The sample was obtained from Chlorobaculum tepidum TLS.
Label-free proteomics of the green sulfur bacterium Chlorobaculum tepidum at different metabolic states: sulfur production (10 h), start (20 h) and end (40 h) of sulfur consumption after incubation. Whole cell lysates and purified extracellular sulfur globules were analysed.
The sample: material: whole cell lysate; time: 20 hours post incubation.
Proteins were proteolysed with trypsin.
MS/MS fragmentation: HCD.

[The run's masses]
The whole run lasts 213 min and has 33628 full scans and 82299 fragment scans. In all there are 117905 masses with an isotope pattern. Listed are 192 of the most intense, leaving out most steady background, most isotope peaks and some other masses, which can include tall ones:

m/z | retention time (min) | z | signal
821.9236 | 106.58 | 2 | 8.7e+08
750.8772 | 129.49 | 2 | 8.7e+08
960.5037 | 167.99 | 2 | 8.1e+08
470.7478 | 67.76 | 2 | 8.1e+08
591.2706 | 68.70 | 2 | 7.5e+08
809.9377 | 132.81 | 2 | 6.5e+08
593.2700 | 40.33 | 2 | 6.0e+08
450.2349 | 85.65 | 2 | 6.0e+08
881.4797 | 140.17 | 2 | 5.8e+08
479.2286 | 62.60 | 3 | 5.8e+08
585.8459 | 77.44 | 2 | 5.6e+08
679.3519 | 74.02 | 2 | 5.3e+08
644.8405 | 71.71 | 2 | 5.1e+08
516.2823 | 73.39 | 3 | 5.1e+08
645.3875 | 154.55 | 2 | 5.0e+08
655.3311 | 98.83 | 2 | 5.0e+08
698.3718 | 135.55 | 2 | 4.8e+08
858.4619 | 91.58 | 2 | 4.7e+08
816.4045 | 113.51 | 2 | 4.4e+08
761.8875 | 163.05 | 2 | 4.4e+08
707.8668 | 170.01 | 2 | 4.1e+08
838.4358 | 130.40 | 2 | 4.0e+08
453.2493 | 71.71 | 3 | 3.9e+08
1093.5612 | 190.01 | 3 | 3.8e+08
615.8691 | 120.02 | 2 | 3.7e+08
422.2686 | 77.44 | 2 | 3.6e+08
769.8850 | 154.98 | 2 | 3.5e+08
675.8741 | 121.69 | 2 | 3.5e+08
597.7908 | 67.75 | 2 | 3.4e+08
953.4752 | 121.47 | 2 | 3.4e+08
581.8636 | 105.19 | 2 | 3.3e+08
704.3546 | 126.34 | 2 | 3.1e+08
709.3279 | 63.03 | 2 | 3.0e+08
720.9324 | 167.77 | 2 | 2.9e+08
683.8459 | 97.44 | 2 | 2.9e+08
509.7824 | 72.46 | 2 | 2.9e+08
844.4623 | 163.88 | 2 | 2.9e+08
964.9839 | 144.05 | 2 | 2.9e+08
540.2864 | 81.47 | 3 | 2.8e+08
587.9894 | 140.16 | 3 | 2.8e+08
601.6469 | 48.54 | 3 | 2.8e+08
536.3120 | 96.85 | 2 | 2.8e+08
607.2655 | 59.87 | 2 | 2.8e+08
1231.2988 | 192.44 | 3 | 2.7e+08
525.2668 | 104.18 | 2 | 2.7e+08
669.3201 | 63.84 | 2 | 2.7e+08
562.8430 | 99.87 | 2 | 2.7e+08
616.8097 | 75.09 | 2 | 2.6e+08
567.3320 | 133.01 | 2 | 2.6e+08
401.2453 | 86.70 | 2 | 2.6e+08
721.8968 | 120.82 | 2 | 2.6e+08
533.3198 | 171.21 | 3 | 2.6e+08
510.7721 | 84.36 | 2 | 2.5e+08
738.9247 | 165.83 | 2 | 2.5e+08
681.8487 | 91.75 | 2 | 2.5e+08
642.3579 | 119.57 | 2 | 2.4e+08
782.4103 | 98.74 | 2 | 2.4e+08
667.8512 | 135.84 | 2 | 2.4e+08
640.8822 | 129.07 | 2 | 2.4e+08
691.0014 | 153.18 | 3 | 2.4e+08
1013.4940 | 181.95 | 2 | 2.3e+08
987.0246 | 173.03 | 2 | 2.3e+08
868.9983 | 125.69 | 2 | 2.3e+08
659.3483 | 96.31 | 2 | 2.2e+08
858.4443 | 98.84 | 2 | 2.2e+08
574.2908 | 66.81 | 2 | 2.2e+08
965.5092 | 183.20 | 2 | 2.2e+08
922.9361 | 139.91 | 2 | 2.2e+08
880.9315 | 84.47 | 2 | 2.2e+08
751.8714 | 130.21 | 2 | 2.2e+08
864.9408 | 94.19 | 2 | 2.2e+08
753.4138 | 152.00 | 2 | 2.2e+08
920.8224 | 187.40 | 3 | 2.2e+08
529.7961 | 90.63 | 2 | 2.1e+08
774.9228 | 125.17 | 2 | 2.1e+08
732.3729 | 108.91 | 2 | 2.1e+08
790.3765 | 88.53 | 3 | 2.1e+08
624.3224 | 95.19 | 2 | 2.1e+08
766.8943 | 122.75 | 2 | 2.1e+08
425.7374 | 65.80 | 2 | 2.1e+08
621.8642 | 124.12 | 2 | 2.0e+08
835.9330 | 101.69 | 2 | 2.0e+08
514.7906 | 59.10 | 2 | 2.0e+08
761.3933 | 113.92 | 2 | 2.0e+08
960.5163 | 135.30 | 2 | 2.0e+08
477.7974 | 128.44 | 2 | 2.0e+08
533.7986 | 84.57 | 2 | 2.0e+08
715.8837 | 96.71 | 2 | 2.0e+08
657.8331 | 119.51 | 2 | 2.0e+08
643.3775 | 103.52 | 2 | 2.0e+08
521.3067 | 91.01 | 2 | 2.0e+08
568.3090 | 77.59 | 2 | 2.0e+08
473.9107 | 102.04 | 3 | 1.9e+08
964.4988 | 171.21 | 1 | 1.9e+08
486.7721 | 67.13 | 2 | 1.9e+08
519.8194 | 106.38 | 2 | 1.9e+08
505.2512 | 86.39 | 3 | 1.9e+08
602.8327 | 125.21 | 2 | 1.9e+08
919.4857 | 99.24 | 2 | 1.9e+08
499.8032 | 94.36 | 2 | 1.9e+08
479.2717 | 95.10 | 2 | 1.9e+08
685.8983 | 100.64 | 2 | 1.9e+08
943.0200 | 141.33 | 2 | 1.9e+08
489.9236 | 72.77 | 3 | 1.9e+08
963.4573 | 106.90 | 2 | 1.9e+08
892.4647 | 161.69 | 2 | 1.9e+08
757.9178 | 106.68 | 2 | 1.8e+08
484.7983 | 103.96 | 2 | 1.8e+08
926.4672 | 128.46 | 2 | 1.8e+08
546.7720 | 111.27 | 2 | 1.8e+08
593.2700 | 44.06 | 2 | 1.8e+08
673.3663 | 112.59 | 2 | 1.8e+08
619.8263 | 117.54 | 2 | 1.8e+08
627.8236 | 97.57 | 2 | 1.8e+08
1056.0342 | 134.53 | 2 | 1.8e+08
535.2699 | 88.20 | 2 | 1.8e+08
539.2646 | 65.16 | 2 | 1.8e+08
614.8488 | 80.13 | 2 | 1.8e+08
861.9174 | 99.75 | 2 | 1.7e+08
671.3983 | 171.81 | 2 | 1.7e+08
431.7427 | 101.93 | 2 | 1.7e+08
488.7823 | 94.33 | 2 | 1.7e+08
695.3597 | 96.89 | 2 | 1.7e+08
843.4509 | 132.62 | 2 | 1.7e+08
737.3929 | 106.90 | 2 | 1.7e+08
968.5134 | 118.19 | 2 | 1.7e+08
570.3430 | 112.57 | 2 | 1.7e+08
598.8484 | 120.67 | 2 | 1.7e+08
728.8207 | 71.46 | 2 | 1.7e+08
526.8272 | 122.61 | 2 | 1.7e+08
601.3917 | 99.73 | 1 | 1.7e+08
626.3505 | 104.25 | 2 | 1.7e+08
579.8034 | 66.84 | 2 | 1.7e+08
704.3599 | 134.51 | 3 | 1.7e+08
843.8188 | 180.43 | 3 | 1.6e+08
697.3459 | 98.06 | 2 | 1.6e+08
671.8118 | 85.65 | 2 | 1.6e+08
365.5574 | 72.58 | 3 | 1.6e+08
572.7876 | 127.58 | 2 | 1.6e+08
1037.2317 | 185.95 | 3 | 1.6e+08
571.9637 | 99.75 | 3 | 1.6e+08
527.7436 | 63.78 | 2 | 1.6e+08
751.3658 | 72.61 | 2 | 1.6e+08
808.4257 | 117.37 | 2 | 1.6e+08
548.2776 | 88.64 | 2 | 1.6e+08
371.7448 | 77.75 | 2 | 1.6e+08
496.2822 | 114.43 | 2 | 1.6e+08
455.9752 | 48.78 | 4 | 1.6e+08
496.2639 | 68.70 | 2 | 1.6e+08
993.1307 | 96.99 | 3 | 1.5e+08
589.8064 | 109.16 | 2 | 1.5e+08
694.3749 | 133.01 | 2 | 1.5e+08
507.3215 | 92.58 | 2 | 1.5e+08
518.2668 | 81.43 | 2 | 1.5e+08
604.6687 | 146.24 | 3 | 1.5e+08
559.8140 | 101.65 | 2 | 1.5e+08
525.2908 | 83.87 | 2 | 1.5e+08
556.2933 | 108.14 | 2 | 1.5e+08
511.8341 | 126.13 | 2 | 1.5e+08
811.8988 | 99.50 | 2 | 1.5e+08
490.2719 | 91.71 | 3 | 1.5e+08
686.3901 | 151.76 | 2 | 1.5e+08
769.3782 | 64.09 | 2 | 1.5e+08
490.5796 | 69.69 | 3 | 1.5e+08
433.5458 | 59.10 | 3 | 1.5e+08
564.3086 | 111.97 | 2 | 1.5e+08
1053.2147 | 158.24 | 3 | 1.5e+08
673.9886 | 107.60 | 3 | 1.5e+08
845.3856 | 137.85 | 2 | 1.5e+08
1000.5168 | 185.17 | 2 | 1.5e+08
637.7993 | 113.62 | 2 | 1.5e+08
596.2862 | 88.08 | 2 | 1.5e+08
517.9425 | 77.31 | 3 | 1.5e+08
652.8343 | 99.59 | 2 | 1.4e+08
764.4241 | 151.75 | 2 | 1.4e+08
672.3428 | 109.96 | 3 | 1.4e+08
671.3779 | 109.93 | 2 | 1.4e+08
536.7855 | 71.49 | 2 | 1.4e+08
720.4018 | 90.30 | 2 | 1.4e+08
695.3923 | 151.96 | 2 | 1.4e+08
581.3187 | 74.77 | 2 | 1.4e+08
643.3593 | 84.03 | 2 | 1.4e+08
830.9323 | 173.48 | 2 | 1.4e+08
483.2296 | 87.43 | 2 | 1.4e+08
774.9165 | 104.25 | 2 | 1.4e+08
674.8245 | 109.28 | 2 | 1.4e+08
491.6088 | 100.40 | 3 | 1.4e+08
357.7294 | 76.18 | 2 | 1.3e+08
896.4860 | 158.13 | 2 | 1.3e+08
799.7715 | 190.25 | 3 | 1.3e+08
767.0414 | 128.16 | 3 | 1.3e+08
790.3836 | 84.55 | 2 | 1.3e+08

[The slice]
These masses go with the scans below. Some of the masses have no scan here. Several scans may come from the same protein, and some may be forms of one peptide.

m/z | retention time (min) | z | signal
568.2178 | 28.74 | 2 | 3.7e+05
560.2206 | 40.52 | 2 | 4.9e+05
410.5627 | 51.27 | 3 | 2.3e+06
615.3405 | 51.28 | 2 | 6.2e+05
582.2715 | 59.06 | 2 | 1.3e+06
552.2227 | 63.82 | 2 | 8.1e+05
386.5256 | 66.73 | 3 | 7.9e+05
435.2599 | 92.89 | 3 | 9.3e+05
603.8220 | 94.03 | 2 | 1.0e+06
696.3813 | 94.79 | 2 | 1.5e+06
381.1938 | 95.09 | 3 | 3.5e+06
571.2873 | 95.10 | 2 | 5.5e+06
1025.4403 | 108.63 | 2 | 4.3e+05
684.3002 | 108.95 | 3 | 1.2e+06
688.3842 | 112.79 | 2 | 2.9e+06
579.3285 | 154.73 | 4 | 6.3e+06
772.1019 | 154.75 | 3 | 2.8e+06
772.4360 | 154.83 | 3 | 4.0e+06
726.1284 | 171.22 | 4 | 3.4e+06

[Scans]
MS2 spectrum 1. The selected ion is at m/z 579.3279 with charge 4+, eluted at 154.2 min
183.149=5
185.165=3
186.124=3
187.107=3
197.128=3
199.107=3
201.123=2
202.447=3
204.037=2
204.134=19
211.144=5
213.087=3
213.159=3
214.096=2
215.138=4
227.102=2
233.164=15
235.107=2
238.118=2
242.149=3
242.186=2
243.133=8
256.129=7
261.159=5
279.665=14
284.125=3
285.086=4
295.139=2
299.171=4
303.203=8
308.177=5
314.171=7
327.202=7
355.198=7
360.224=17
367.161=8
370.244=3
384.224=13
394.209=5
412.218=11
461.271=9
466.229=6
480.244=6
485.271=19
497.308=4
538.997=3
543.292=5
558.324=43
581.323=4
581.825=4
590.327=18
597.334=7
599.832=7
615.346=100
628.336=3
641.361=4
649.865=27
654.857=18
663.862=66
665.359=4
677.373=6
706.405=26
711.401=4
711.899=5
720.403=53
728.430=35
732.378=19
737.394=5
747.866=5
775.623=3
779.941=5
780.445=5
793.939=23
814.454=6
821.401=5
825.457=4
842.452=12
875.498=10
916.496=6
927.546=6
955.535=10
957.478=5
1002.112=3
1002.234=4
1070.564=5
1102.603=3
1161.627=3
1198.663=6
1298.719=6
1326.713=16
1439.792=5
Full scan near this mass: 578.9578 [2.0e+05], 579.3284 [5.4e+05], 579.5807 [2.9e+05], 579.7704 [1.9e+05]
Fragment matches:
204.13  y2 +GK
303.20  y3 +V
360.22  y4 +G
461.27  y5 +T
558.32  y6 +P
279.67  y6(2+)
615.35  y7 +G
308.18  y7(2+)
728.43  y8 +L
875.50  y9 +F
242.15  b3 +AGL
370.24  b4 +K
485.27  b5 +D
825.46  b8 +PSR
590.33  b12(2+)
1326.71  b13 +F
663.86  b13(2+)
1439.79  b14 +I
720.40  b14(2+)
793.94  b15(2+) +F
186.12  y2-H2O
187.11  y2-NH3
597.33  y7-H2O
299.17  y7-H2O(2+)
711.40  y8-NH3
1161.63  b12-H2O
581.32  b12-H2O(2+)
654.86  b13-H2O(2+)
1298.72  a13
183.15  int. PI-CO
199.11  int. PT
211.14  int. PI
213.09  int. DP
233.16  int. FI-CO
235.11  int. SF
238.12  int. GPT-H2O
242.19  int. LK
256.13  int. GPT
261.16  int. FI
355.20  int. PIGS
412.22  int. PTGVG
581.83  b12-H2O(2+) isotope
Best match: AGLKDPSRPIGSFIFLGPTGVGK - 0.99
Source protein: ATP-dependent Clp protease, ATP-binding subunit ClpC (clpC, Q8KFX9)

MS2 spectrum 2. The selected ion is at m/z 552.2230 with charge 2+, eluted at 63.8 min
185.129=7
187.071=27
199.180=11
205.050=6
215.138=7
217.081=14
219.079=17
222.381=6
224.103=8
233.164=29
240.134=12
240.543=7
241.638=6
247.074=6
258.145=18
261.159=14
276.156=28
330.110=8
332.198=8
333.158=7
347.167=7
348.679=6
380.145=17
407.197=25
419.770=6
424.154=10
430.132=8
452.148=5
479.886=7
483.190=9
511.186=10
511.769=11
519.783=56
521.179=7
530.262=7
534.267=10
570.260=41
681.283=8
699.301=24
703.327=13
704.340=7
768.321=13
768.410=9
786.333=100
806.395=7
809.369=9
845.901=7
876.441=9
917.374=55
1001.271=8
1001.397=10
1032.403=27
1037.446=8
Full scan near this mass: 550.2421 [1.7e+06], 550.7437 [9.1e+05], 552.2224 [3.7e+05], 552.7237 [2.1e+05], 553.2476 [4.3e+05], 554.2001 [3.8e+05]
Fragment matches:
276.16  y2 +EK
407.20  y3 +M
570.26  y4 +Y
699.30  y5 +E
786.33  y6 +S
917.37  y7 +M
1032.40  y8 +D
187.07  b2 +AD
258.15  y2-H2O
768.32  y6-H2O
217.08  int. SE
219.08  int. MS
247.07  int. DM
380.15  int. SEY
424.15  int. EYM
511.19  int. MSEY
Best match: ADMSEYMEK - 0.99
Source protein: ATP-dependent Clp protease, ATP-binding subunit ClpC (clpC, Q8KFX9)

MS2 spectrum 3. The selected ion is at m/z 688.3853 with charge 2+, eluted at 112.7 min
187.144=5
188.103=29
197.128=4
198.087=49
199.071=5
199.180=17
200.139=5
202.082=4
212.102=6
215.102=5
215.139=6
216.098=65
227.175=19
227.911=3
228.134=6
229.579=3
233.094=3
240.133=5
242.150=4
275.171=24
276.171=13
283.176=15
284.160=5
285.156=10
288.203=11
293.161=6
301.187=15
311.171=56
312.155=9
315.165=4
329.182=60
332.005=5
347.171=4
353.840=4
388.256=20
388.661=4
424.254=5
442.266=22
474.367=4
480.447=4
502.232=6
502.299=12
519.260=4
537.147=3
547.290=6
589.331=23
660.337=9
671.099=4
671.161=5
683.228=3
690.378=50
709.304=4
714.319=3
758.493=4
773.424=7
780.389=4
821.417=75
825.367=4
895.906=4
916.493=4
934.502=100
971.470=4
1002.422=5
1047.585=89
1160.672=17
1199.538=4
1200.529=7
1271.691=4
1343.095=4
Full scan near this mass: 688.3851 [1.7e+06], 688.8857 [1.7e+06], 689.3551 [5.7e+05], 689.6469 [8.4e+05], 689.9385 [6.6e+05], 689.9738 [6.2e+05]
Fragment matches:
275.17  y3 +GAK
388.26  y4 +I
502.30  y5 +N
589.33  y6 +S
690.38  y7 +T
821.42  y8 +M
934.50  y9 +I
1047.59  y10 +I
1160.67  y11 +I
216.10  b2 +NT
329.18  b3 +I
442.27  b4 +I
200.14  y2-H2O
916.49  y9-H2O
198.09  b2-H2O
199.07  b2-NH3
311.17  b3-H2O
312.16  b3-NH3
424.25  b4-H2O
188.10  a2
301.19  a3
187.14  int. TI-CO
197.13  int. TI-H2O
199.18  int. II-CO
202.08  int. SN
215.14  int. TI
227.18  int. II
228.13  int. NI
233.09  int. MT
242.15  int. IGA
285.16  int. NIG
315.17  int. SNI
Best match: NTIIIMTSNIGAK - 0.99
Source protein: ATP-dependent Clp protease, ATP-binding subunit ClpC (clpC, Q8KFX9)

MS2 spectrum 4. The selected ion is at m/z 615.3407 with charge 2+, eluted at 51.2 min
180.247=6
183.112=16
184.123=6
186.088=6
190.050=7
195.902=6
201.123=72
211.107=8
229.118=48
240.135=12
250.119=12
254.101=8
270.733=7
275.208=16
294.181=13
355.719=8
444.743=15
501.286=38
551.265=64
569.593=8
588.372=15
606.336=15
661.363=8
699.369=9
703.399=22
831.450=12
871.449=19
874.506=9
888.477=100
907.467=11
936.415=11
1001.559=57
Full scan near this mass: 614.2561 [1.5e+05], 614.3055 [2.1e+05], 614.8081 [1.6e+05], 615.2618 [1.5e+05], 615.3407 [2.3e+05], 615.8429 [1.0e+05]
Fragment matches:
275.21  y2 +KK
588.37  y5 +EAI
703.40  y6 +D
831.45  y7 +Q
888.48  y8 +G
444.74  y8(2+)
1001.56  y9 +I
501.29  y9(2+)
229.12  b2 +EV
871.45  y8-NH3
211.11  b2-H2O
201.12  a2
606.34  prec-H2O(2+)
186.09  int. GQ
Best match: EVIGQDEAIKK - 0.99
Source protein: ATP-dependent Clp protease, ATP-binding subunit ClpC (clpC, Q8KFX9)

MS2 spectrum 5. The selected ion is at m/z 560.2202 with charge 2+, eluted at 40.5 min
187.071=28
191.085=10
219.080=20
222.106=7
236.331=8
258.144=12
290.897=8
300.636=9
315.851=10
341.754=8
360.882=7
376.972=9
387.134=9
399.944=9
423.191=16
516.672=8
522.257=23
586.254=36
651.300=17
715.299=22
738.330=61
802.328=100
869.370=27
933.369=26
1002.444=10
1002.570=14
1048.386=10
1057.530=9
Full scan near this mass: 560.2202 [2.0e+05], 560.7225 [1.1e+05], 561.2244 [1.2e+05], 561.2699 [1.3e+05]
Compared with scan 2, the neutral mass is about 15.99 Da heavier. Recurring here: that scan's b2. Moved by the same mass: scan 2's y3 to 423.19, y4 to 586.25, y5 to 715.30, y6 to 802.33, y7 to 933.37.
Fragment matches:
423.19  y3 +M[+15.9949]EK
586.25  y4 +Y
715.30  y5 +E
802.33  y6 +S
933.37  y7 +M
1048.39  y8 +D
187.07  b2 +AD
258.14  y2-H2O
522.26  y4-CH4SO
651.30  y5-CH4SO
738.33  y6-CH4SO
869.37  y7-CH4SO
387.13  b4-H2O
191.09  int. MS-CO
219.08  int. MS
Best match: ADMSEYM[+15.9949]EK - 0.99
Source protein: ATP-dependent Clp protease, ATP-binding subunit ClpC (clpC, Q8KFX9)

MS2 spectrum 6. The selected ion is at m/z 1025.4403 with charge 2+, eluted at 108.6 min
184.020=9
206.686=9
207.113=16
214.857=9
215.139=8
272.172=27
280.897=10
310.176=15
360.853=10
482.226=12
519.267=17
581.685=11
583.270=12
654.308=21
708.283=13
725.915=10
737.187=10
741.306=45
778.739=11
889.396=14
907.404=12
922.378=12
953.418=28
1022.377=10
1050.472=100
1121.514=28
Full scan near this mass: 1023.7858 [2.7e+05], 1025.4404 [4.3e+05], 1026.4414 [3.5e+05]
Fragment matches:
310.18  y2 +YK
482.23  y4 +GD
583.27  y5 +T
654.31  y6 +A
953.42  y9 +PSD
1050.47  y10 +P
1121.51  y11 +A
207.11  a2
Best match: SFSTGGGMGFAPPSDATGDYK - 0.90
Source protein: ATP-dependent Clp protease, ATP-binding subunit ClpC (clpC, Q8KFX9)

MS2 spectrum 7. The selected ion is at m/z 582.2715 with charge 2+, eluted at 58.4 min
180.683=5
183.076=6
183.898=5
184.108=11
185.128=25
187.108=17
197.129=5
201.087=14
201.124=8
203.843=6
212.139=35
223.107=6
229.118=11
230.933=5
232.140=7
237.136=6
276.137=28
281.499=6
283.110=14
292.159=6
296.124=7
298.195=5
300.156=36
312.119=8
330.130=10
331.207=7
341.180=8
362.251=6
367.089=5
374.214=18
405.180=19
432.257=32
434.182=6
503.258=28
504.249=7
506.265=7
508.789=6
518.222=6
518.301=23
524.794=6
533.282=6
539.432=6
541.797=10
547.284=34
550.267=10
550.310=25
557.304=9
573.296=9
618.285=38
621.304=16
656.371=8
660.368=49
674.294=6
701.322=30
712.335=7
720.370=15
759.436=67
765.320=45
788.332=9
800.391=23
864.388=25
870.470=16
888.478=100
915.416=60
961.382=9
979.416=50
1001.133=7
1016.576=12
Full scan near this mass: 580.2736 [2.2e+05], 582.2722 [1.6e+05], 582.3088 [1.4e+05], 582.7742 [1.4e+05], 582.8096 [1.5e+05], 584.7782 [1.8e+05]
Fragment matches:
374.21  y4
503.26  y5 +E
618.29  y6 +D
765.32  y7 +M[+15.9949]
864.39  y8 +V
979.42  y9 +D
185.13  b2 +AI
300.16  b3 +D
701.32  y7-CH4SO
800.39  y8-CH4SO
915.42  y9-CH4SO
Best match: AIDVM[+15.9949]DEAGAR - 0.99
Source protein: ATP-dependent Clp protease, ATP-binding subunit ClpC (clpC, Q8KFX9)

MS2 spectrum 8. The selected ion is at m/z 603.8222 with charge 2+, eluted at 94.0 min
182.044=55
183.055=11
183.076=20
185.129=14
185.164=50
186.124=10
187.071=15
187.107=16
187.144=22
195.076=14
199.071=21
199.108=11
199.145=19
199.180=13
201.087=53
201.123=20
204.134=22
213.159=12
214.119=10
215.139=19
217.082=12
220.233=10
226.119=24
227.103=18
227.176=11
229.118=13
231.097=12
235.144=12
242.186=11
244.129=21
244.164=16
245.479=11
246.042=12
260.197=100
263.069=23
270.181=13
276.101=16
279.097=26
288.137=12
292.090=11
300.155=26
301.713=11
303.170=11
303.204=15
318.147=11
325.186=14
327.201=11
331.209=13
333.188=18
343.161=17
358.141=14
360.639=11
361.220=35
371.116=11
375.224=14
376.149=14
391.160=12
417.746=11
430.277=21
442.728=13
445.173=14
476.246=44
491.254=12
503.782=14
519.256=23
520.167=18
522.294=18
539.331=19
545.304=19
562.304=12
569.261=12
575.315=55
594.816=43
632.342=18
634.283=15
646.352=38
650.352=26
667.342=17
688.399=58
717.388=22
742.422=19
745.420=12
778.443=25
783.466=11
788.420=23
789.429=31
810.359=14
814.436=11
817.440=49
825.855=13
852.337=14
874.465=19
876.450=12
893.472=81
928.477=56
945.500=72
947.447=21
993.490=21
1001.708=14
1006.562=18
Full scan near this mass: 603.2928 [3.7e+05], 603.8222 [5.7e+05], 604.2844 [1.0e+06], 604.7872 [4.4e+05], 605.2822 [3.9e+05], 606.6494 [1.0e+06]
Fragment matches:
260.20  y2 +LK
575.32  y5 +EDA
688.40  y6 +I
789.43  y7 +T
876.45  y8 +S
519.26  b5
632.34  b6 +I
947.45  b9 +EDA
242.19  y2-H2O
594.82  prec-H2O(2+)
Best match: AMKSTIEDALK - 0.95
Source protein: ATP-dependent Clp protease, ATP-binding subunit ClpC (clpC, Q8KFX9)
Probably co-isolated: DM[+15.9949]QELVDSVR (2+, m/z 604.28): b2 263.07, y3 361.22, y4 476.25, b4 520.17, y7 817.44, y8 945.50

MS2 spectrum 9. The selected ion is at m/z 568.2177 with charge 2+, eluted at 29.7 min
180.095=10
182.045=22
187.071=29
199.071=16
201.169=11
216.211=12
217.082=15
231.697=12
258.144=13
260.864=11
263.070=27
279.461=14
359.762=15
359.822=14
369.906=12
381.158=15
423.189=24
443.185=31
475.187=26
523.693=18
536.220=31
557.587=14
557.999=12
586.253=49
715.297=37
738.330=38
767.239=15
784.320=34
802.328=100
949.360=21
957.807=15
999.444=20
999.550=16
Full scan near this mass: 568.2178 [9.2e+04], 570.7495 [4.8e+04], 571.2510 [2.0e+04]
Relative to scan 5, this peptide measures about 16.00 Da heavier. Recurring here: that scan's b2, y3, y4, y5 and y6. Moved by the same mass: scan 5's y7 to 949.36.
Fragment matches:
423.19  y3 +M[+15.9949]EK
586.25  y4 +Y
715.30  y5 +E
802.33  y6 +S
949.36  y7 +M[+15.9949]
475.19  y7(2+)
187.07  b2 +AD
258.14  y2-H2O
738.33  y6-CH4SO
784.32  y6-H2O
443.19  y7-CH4SO(2+)
523.69  y8-H2O(2+)
536.22  prec-CH4SO(2+)
199.07  int. SE-H2O
217.08  int. SE
263.07  int. DM[+15.9949]
Best match: ADM[+15.9949]SEYM[+15.9949]EK - 0.99
Source protein: ATP-dependent Clp protease, ATP-binding subunit ClpC (clpC, Q8KFX9)

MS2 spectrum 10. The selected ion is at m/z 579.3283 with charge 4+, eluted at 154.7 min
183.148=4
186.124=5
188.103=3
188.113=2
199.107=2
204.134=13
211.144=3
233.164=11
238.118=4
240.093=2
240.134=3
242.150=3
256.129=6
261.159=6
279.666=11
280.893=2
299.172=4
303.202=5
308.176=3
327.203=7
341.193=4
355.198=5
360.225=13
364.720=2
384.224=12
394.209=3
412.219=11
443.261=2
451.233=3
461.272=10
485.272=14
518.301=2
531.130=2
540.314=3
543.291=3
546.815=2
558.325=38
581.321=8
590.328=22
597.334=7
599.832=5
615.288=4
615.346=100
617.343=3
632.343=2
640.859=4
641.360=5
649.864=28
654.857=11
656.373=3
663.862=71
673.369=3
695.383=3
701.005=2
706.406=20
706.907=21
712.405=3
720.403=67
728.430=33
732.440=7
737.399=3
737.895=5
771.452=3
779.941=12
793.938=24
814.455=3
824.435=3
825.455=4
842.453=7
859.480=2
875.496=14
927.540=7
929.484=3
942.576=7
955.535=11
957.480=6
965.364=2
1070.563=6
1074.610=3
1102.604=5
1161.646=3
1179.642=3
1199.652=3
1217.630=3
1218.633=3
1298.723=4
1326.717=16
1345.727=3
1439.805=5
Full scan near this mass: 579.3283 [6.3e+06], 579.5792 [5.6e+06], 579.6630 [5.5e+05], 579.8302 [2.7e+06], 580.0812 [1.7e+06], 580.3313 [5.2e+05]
The same precursor as scan 1. Shared peaks include that scan's y4, y5, y6, y6(2+), y7, y7(2+), y8 and y9.
Fragment matches:
204.13  y2 +GK
303.20  y3 +V
360.23  y4 +G
461.27  y5 +T
558.33  y6 +P
279.67  y6(2+)
615.35  y7 +G
308.18  y7(2+)
728.43  y8 +L
364.72  y8(2+)
875.50  y9 +F
242.15  b3 +AGL
485.27  b5 +KD
825.46  b8 +PSR
518.30  b10(2+) +PI
546.82  b11(2+) +G
1179.64  b12 +S
590.33  b12(2+)
1326.72  b13 +F
663.86  b13(2+)
1439.81  b14 +I
720.40  b14(2+)
793.94  b15(2+) +F
186.12  y2-H2O
443.26  y5-H2O
540.31  y6-H2O
597.33  y7-H2O
299.17  y7-H2O(2+)
1074.61  b11-H2O
1161.65  b12-H2O
581.32  b12-H2O(2+)
654.86  b13-H2O(2+)
1298.72  a13
183.15  int. PI-CO
199.11  int. PT
211.14  int. PI
233.16  int. FI-CO
238.12  int. GPT-H2O
256.13  int. GPT
261.16  int. FI
341.19  int. PSR
355.20  int. PIGS
412.22  int. PTGVG
Best match: AGLKDPSRPIGSFIFLGPTGVGK - 0.99
Source protein: ATP-dependent Clp protease, ATP-binding subunit ClpC (clpC, Q8KFX9)

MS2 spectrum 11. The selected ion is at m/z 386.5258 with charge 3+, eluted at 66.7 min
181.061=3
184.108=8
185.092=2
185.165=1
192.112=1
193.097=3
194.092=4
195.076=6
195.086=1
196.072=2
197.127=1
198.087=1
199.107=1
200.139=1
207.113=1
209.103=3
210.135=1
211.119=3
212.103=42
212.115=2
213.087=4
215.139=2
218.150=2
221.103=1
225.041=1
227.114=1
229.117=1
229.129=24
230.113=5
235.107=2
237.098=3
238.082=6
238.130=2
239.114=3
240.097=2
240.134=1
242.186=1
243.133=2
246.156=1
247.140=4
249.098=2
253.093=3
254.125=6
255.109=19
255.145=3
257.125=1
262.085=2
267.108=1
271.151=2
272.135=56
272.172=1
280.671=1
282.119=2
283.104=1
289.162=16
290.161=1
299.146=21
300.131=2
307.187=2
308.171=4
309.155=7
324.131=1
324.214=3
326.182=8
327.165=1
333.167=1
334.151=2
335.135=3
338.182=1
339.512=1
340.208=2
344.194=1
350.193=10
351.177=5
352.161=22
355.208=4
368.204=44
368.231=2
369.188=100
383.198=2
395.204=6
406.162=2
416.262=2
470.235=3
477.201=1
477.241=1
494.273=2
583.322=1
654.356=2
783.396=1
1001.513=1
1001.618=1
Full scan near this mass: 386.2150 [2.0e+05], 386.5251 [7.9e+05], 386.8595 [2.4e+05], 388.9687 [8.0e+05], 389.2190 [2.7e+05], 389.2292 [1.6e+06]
Fragment matches:
218.15  y2 +AK
355.21  y3 +H
470.24  y4 +D
583.32  y5 +L
654.36  y6 +A
783.40  y7 +E
262.09  b2 +NM[+15.9949]
200.14  y2-H2O
338.18  y3-NH3
383.20  y7-H2O(2+)
198.09  b2-CH4SO
Best match: NM[+15.9949]LEALDHAK - 0.90
Source protein: ATP-dependent Clp protease, ATP-binding subunit ClpC (clpC, Q8KFX9)

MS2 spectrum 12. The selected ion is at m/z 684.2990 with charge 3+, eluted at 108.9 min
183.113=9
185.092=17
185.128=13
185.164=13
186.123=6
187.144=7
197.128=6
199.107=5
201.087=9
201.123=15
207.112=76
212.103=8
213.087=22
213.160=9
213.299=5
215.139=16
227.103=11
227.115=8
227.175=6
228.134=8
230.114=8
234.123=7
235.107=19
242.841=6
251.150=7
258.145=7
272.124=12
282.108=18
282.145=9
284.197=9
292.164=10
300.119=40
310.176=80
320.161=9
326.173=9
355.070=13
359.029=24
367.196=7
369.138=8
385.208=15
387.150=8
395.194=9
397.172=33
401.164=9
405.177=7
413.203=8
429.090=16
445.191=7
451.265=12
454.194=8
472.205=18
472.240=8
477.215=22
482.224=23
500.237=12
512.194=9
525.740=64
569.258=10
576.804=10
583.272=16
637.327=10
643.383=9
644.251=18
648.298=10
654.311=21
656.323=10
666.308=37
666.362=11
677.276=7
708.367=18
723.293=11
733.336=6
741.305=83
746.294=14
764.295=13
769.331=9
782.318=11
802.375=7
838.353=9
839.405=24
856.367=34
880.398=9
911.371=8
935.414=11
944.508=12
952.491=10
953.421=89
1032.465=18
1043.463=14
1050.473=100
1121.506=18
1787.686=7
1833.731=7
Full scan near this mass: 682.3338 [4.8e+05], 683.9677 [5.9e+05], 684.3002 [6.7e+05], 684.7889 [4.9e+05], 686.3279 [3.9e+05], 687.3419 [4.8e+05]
Fragment matches:
310.18  y2 +YK
482.22  y4 +GD
583.27  y5 +T
654.31  y6 +A
769.33  y7 +D
856.37  y8 +S
953.42  y9 +P
477.22  y9(2+)
1050.47  y10 +P
525.74  y10(2+)
1121.51  y11 +A
235.11  b2 +SF
782.32  b9
292.16  y2-H2O
838.35  y8-H2O
935.41  y9-H2O
1032.47  y10-H2O
405.18  b4-H2O
764.30  b9-H2O
911.37  b10-H2O
207.11  a2
185.09  int. PS
212.10  int. ATG-H2O
230.11  int. ATG
282.11  int. PSD-H2O
282.15  int. PPS
300.12  int. PSD
397.17  int. PPSD
472.21  int. PSDAT
569.26  int. PPSDAT
Best match: SFSTGGGMGFAPPSDATGDYK picked at isotope +1 - 0.99
Source protein: ATP-dependent Clp protease, ATP-binding subunit ClpC (clpC, Q8KFX9)

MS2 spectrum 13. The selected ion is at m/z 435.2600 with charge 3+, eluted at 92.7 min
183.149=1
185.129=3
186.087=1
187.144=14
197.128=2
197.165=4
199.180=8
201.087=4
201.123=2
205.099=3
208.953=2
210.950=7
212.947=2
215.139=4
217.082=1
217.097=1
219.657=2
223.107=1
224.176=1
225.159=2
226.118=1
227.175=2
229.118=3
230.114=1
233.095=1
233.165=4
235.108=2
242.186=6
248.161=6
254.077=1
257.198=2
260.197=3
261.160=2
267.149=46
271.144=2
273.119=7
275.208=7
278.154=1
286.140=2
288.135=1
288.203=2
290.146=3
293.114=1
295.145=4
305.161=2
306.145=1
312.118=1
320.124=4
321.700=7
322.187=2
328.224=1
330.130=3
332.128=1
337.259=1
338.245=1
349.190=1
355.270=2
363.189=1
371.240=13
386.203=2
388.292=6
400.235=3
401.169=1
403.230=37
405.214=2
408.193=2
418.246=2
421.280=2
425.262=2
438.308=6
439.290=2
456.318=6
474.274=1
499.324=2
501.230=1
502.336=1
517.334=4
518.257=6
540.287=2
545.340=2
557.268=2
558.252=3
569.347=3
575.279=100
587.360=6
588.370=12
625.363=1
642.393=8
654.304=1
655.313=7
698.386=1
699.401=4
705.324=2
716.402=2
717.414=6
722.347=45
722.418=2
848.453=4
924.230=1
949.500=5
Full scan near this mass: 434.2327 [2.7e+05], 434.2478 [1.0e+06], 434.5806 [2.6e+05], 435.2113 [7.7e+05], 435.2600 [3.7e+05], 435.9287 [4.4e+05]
Fragment matches:
275.21  y2 +KK
388.29  y3 +L
517.33  y4 +E
588.37  y5 +A
717.41  y6 +E
848.45  y7 +M
949.50  y8 +T
242.19  b2 +KL
355.27  b3 +L
456.32  b4 +T
587.36  b5 +M
716.40  b6 +E
257.20  y2-H2O
499.32  y4-H2O
699.40  y6-H2O
224.18  b2-H2O
225.16  b2-NH3
337.26  b3-H2O
338.25  b3-NH3
438.31  b4-H2O
439.29  b4-NH3
219.66  b4-H2O(2+)
569.35  b5-H2O
698.39  b6-H2O
Best match: KLLTMEAELKK - 0.99
Source protein: ATP-dependent Clp protease, ATP-binding subunit ClpC (clpC, Q8KFX9)

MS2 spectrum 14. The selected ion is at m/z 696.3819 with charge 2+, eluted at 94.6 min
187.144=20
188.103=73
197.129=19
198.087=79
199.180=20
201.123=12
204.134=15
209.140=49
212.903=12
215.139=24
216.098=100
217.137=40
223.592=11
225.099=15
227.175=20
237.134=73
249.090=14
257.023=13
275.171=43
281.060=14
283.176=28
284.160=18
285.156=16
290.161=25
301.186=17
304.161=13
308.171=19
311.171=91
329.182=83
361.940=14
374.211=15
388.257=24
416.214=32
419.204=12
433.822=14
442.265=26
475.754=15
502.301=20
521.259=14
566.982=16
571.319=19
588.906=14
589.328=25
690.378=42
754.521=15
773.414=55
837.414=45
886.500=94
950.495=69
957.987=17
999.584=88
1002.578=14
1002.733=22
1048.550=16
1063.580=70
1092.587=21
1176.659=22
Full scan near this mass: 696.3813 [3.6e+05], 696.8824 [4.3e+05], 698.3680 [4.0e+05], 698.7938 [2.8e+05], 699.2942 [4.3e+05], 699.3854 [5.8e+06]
Relative to scan 3, this peptide measures about 15.99 Da heavier. Shared peaks include scan 3's b2, b3, b4, y3, y4, y5, y6 and y7. Shifted by that mass: that scan's y8 to 837.41, y9 to 950.50, y10 to 1063.58, y11 to 1176.66.
Fragment matches:
275.17  y3 +GAK
388.26  y4 +I
502.30  y5 +N
589.33  y6 +S
690.38  y7 +T
837.41  y8 +M[+15.9949]
950.50  y9 +I
475.75  y9(2+)
1063.58  y10 +I
1176.66  y11 +I
216.10  b2 +NT
329.18  b3 +I
442.27  b4 +I
201.12  y2-NH3
571.32  y6-H2O
773.41  y8-CH4SO
886.50  y9-CH4SO
999.58  y10-CH4SO
198.09  b2-H2O
311.17  b3-H2O
188.10  a2
301.19  a3
187.14  int. TI-CO
197.13  int. TI-H2O
199.18  int. II-CO
215.14  int. TI
227.18  int. II
249.09  int. M[+15.9949]T
285.16  int. NIG
374.21  int. IIM[+15.9949]
416.21  int. TSNI
Best match: NTIIIM[+15.9949]TSNIGAK - 0.99
Source protein: ATP-dependent Clp protease, ATP-binding subunit ClpC (clpC, Q8KFX9)

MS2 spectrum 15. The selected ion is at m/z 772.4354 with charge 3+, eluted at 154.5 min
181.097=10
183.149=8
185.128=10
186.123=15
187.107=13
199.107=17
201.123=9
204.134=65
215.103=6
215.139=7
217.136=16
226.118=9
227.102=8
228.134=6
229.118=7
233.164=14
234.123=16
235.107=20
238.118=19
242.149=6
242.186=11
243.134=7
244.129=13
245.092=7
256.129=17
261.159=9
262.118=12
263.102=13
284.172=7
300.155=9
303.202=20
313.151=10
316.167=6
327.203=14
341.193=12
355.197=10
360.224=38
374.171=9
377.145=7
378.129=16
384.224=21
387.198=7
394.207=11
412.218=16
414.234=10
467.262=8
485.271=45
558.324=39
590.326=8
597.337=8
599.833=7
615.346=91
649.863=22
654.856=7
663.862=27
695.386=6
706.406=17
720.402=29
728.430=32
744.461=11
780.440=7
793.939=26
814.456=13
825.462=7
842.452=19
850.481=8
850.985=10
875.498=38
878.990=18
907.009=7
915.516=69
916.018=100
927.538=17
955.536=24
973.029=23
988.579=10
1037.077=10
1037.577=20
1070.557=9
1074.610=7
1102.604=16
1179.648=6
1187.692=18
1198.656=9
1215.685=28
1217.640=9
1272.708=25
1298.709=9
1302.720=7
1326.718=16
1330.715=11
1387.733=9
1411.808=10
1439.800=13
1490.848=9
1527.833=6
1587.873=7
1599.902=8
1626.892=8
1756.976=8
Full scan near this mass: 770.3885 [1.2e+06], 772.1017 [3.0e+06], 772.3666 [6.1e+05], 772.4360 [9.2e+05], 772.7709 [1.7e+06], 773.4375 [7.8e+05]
Fragment matches:
204.13  y2 +GK
303.20  y3 +V
360.22  y4 +G
558.32  y6 +PT
615.35  y7 +G
728.43  y8 +L
875.50  y9 +F
988.58  y10 +I
915.52  y18(2+)
973.03  y19(2+) +D
1037.08  y20(2+) +K
242.15  b3 +AGL
485.27  b5 +KD
825.46  b8 +PSR
1179.65  b12
590.33  b12(2+)
1326.72  b13 +F
663.86  b13(2+)
1439.80  b14 +I
720.40  b14(2+)
793.94  b15(2+) +F
850.48  b16(2+) +L
1756.98  b17 +G
878.99  b17(2+)
186.12  y2-H2O
187.11  y2-NH3
597.34  y7-H2O
907.01  y18-NH3(2+)
467.26  b5-H2O
1074.61  b11-H2O
654.86  b13-H2O(2+)
1411.81  a14
181.10  int. PT-H2O
199.11  int. PT
233.16  int. FI-CO
235.11  int. SF
238.12  int. GPT-H2O
242.19  int. LK
244.13  int. KD
256.13  int. GPT
261.16  int. FI
313.15  int. GPTG
341.19  int. PSR
355.20  int. PIGS
412.22  int. PTGVG
414.23  int. GLKD
850.99  b16(2+) isotope
916.02  y18(2+) isotope
1037.58  y20(2+) isotope
Best match: AGLKDPSRPIGSFIFLGPTGVGK picked at isotope +1 - 0.99
Source protein: ATP-dependent Clp protease, ATP-binding subunit ClpC (clpC, Q8KFX9)

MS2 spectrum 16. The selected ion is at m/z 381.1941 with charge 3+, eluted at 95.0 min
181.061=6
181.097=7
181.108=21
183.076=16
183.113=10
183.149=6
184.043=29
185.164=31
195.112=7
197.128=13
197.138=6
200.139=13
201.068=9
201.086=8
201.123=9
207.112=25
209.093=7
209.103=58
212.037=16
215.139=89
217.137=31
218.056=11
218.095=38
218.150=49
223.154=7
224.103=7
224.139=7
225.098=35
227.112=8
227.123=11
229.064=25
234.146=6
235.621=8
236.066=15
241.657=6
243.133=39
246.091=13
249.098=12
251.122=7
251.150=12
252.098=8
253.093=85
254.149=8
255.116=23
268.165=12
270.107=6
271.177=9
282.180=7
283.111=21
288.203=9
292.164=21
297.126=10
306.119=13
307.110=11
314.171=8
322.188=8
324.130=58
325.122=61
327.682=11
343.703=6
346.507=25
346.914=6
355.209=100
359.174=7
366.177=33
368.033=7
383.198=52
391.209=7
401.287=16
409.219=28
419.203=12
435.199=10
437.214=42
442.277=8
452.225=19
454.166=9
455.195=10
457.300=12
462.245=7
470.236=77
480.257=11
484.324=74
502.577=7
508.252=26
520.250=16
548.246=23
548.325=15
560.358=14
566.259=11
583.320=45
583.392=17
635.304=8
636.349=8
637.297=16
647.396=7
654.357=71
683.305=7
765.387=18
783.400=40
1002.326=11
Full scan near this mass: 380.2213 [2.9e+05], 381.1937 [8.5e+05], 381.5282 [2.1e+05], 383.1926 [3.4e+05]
Relative to scan 11, this peptide measures about 16.00 Da lighter. Shared peaks include scan 11's y2, y3, y4, y5, y6 and y7. Shifted by that mass: that scan's b2 to 246.09.
Fragment matches:
218.15  y2 +AK
355.21  y3 +H
470.24  y4 +D
235.62  y4(2+)
583.32  y5 +L
292.16  y5(2+)
654.36  y6 +A
327.68  y6(2+)
783.40  y7 +E
246.09  b2 +NM
359.17  b3 +L
200.14  y2-H2O
201.12  y2-NH3
452.23  y4-H2O
636.35  y6-H2O
765.39  y7-H2O
383.20  y7-H2O(2+)
229.06  b2-NH3
218.10  a2
314.17  int. LEA
324.13  int. DHA
366.18  int. LDH
437.21  int. ALDH
Best match: NMLEALDHAK - 0.99
Source protein: ATP-dependent Clp protease, ATP-binding subunit ClpC (clpC, Q8KFX9)

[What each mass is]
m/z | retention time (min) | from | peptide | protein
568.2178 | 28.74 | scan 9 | ADM[+15.9949]SEYM[+15.9949]EK | clpC
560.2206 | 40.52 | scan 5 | ADMSEYM[+15.9949]EK | clpC
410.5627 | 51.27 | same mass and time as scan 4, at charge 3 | EVIGQDEAIKK | clpC
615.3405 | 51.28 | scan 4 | EVIGQDEAIKK | clpC
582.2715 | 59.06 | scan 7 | AIDVM[+15.9949]DEAGAR | clpC
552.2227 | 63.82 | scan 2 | ADMSEYMEK | clpC
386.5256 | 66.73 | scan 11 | NM[+15.9949]LEALDHAK | clpC
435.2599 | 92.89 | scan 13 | KLLTMEAELKK | clpC
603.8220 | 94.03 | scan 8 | AMKSTIEDALK | clpC
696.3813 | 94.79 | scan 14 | NTIIIM[+15.9949]TSNIGAK | clpC
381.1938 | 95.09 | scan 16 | NMLEALDHAK | clpC
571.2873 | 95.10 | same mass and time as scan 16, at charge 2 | NMLEALDHAK | clpC
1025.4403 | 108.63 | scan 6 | SFSTGGGMGFAPPSDATGDYK | clpC
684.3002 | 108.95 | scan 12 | SFSTGGGMGFAPPSDATGDYK picked at isotope +1 | clpC
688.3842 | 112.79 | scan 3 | NTIIIMTSNIGAK | clpC
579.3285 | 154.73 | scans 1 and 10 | AGLKDPSRPIGSFIFLGPTGVGK | clpC
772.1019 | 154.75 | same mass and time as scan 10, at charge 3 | AGLKDPSRPIGSFIFLGPTGVGK | clpC
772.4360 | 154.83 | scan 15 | AGLKDPSRPIGSFIFLGPTGVGK picked at isotope +1 | clpC
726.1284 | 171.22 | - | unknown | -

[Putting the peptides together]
- Scans 1, 2, 3, 4, 5, 6, 7, 8, 9, 10, 11, 12, 13, 14, 15 and 16: 9 peptides of ATP-dependent Clp protease, ATP-binding subunit ClpC (clpC, Q8KFX9). These scans cover residues 413-423, 470-479, 520-541, 551-573, 594-602, 673-685 and 689-720 of its 854 residues.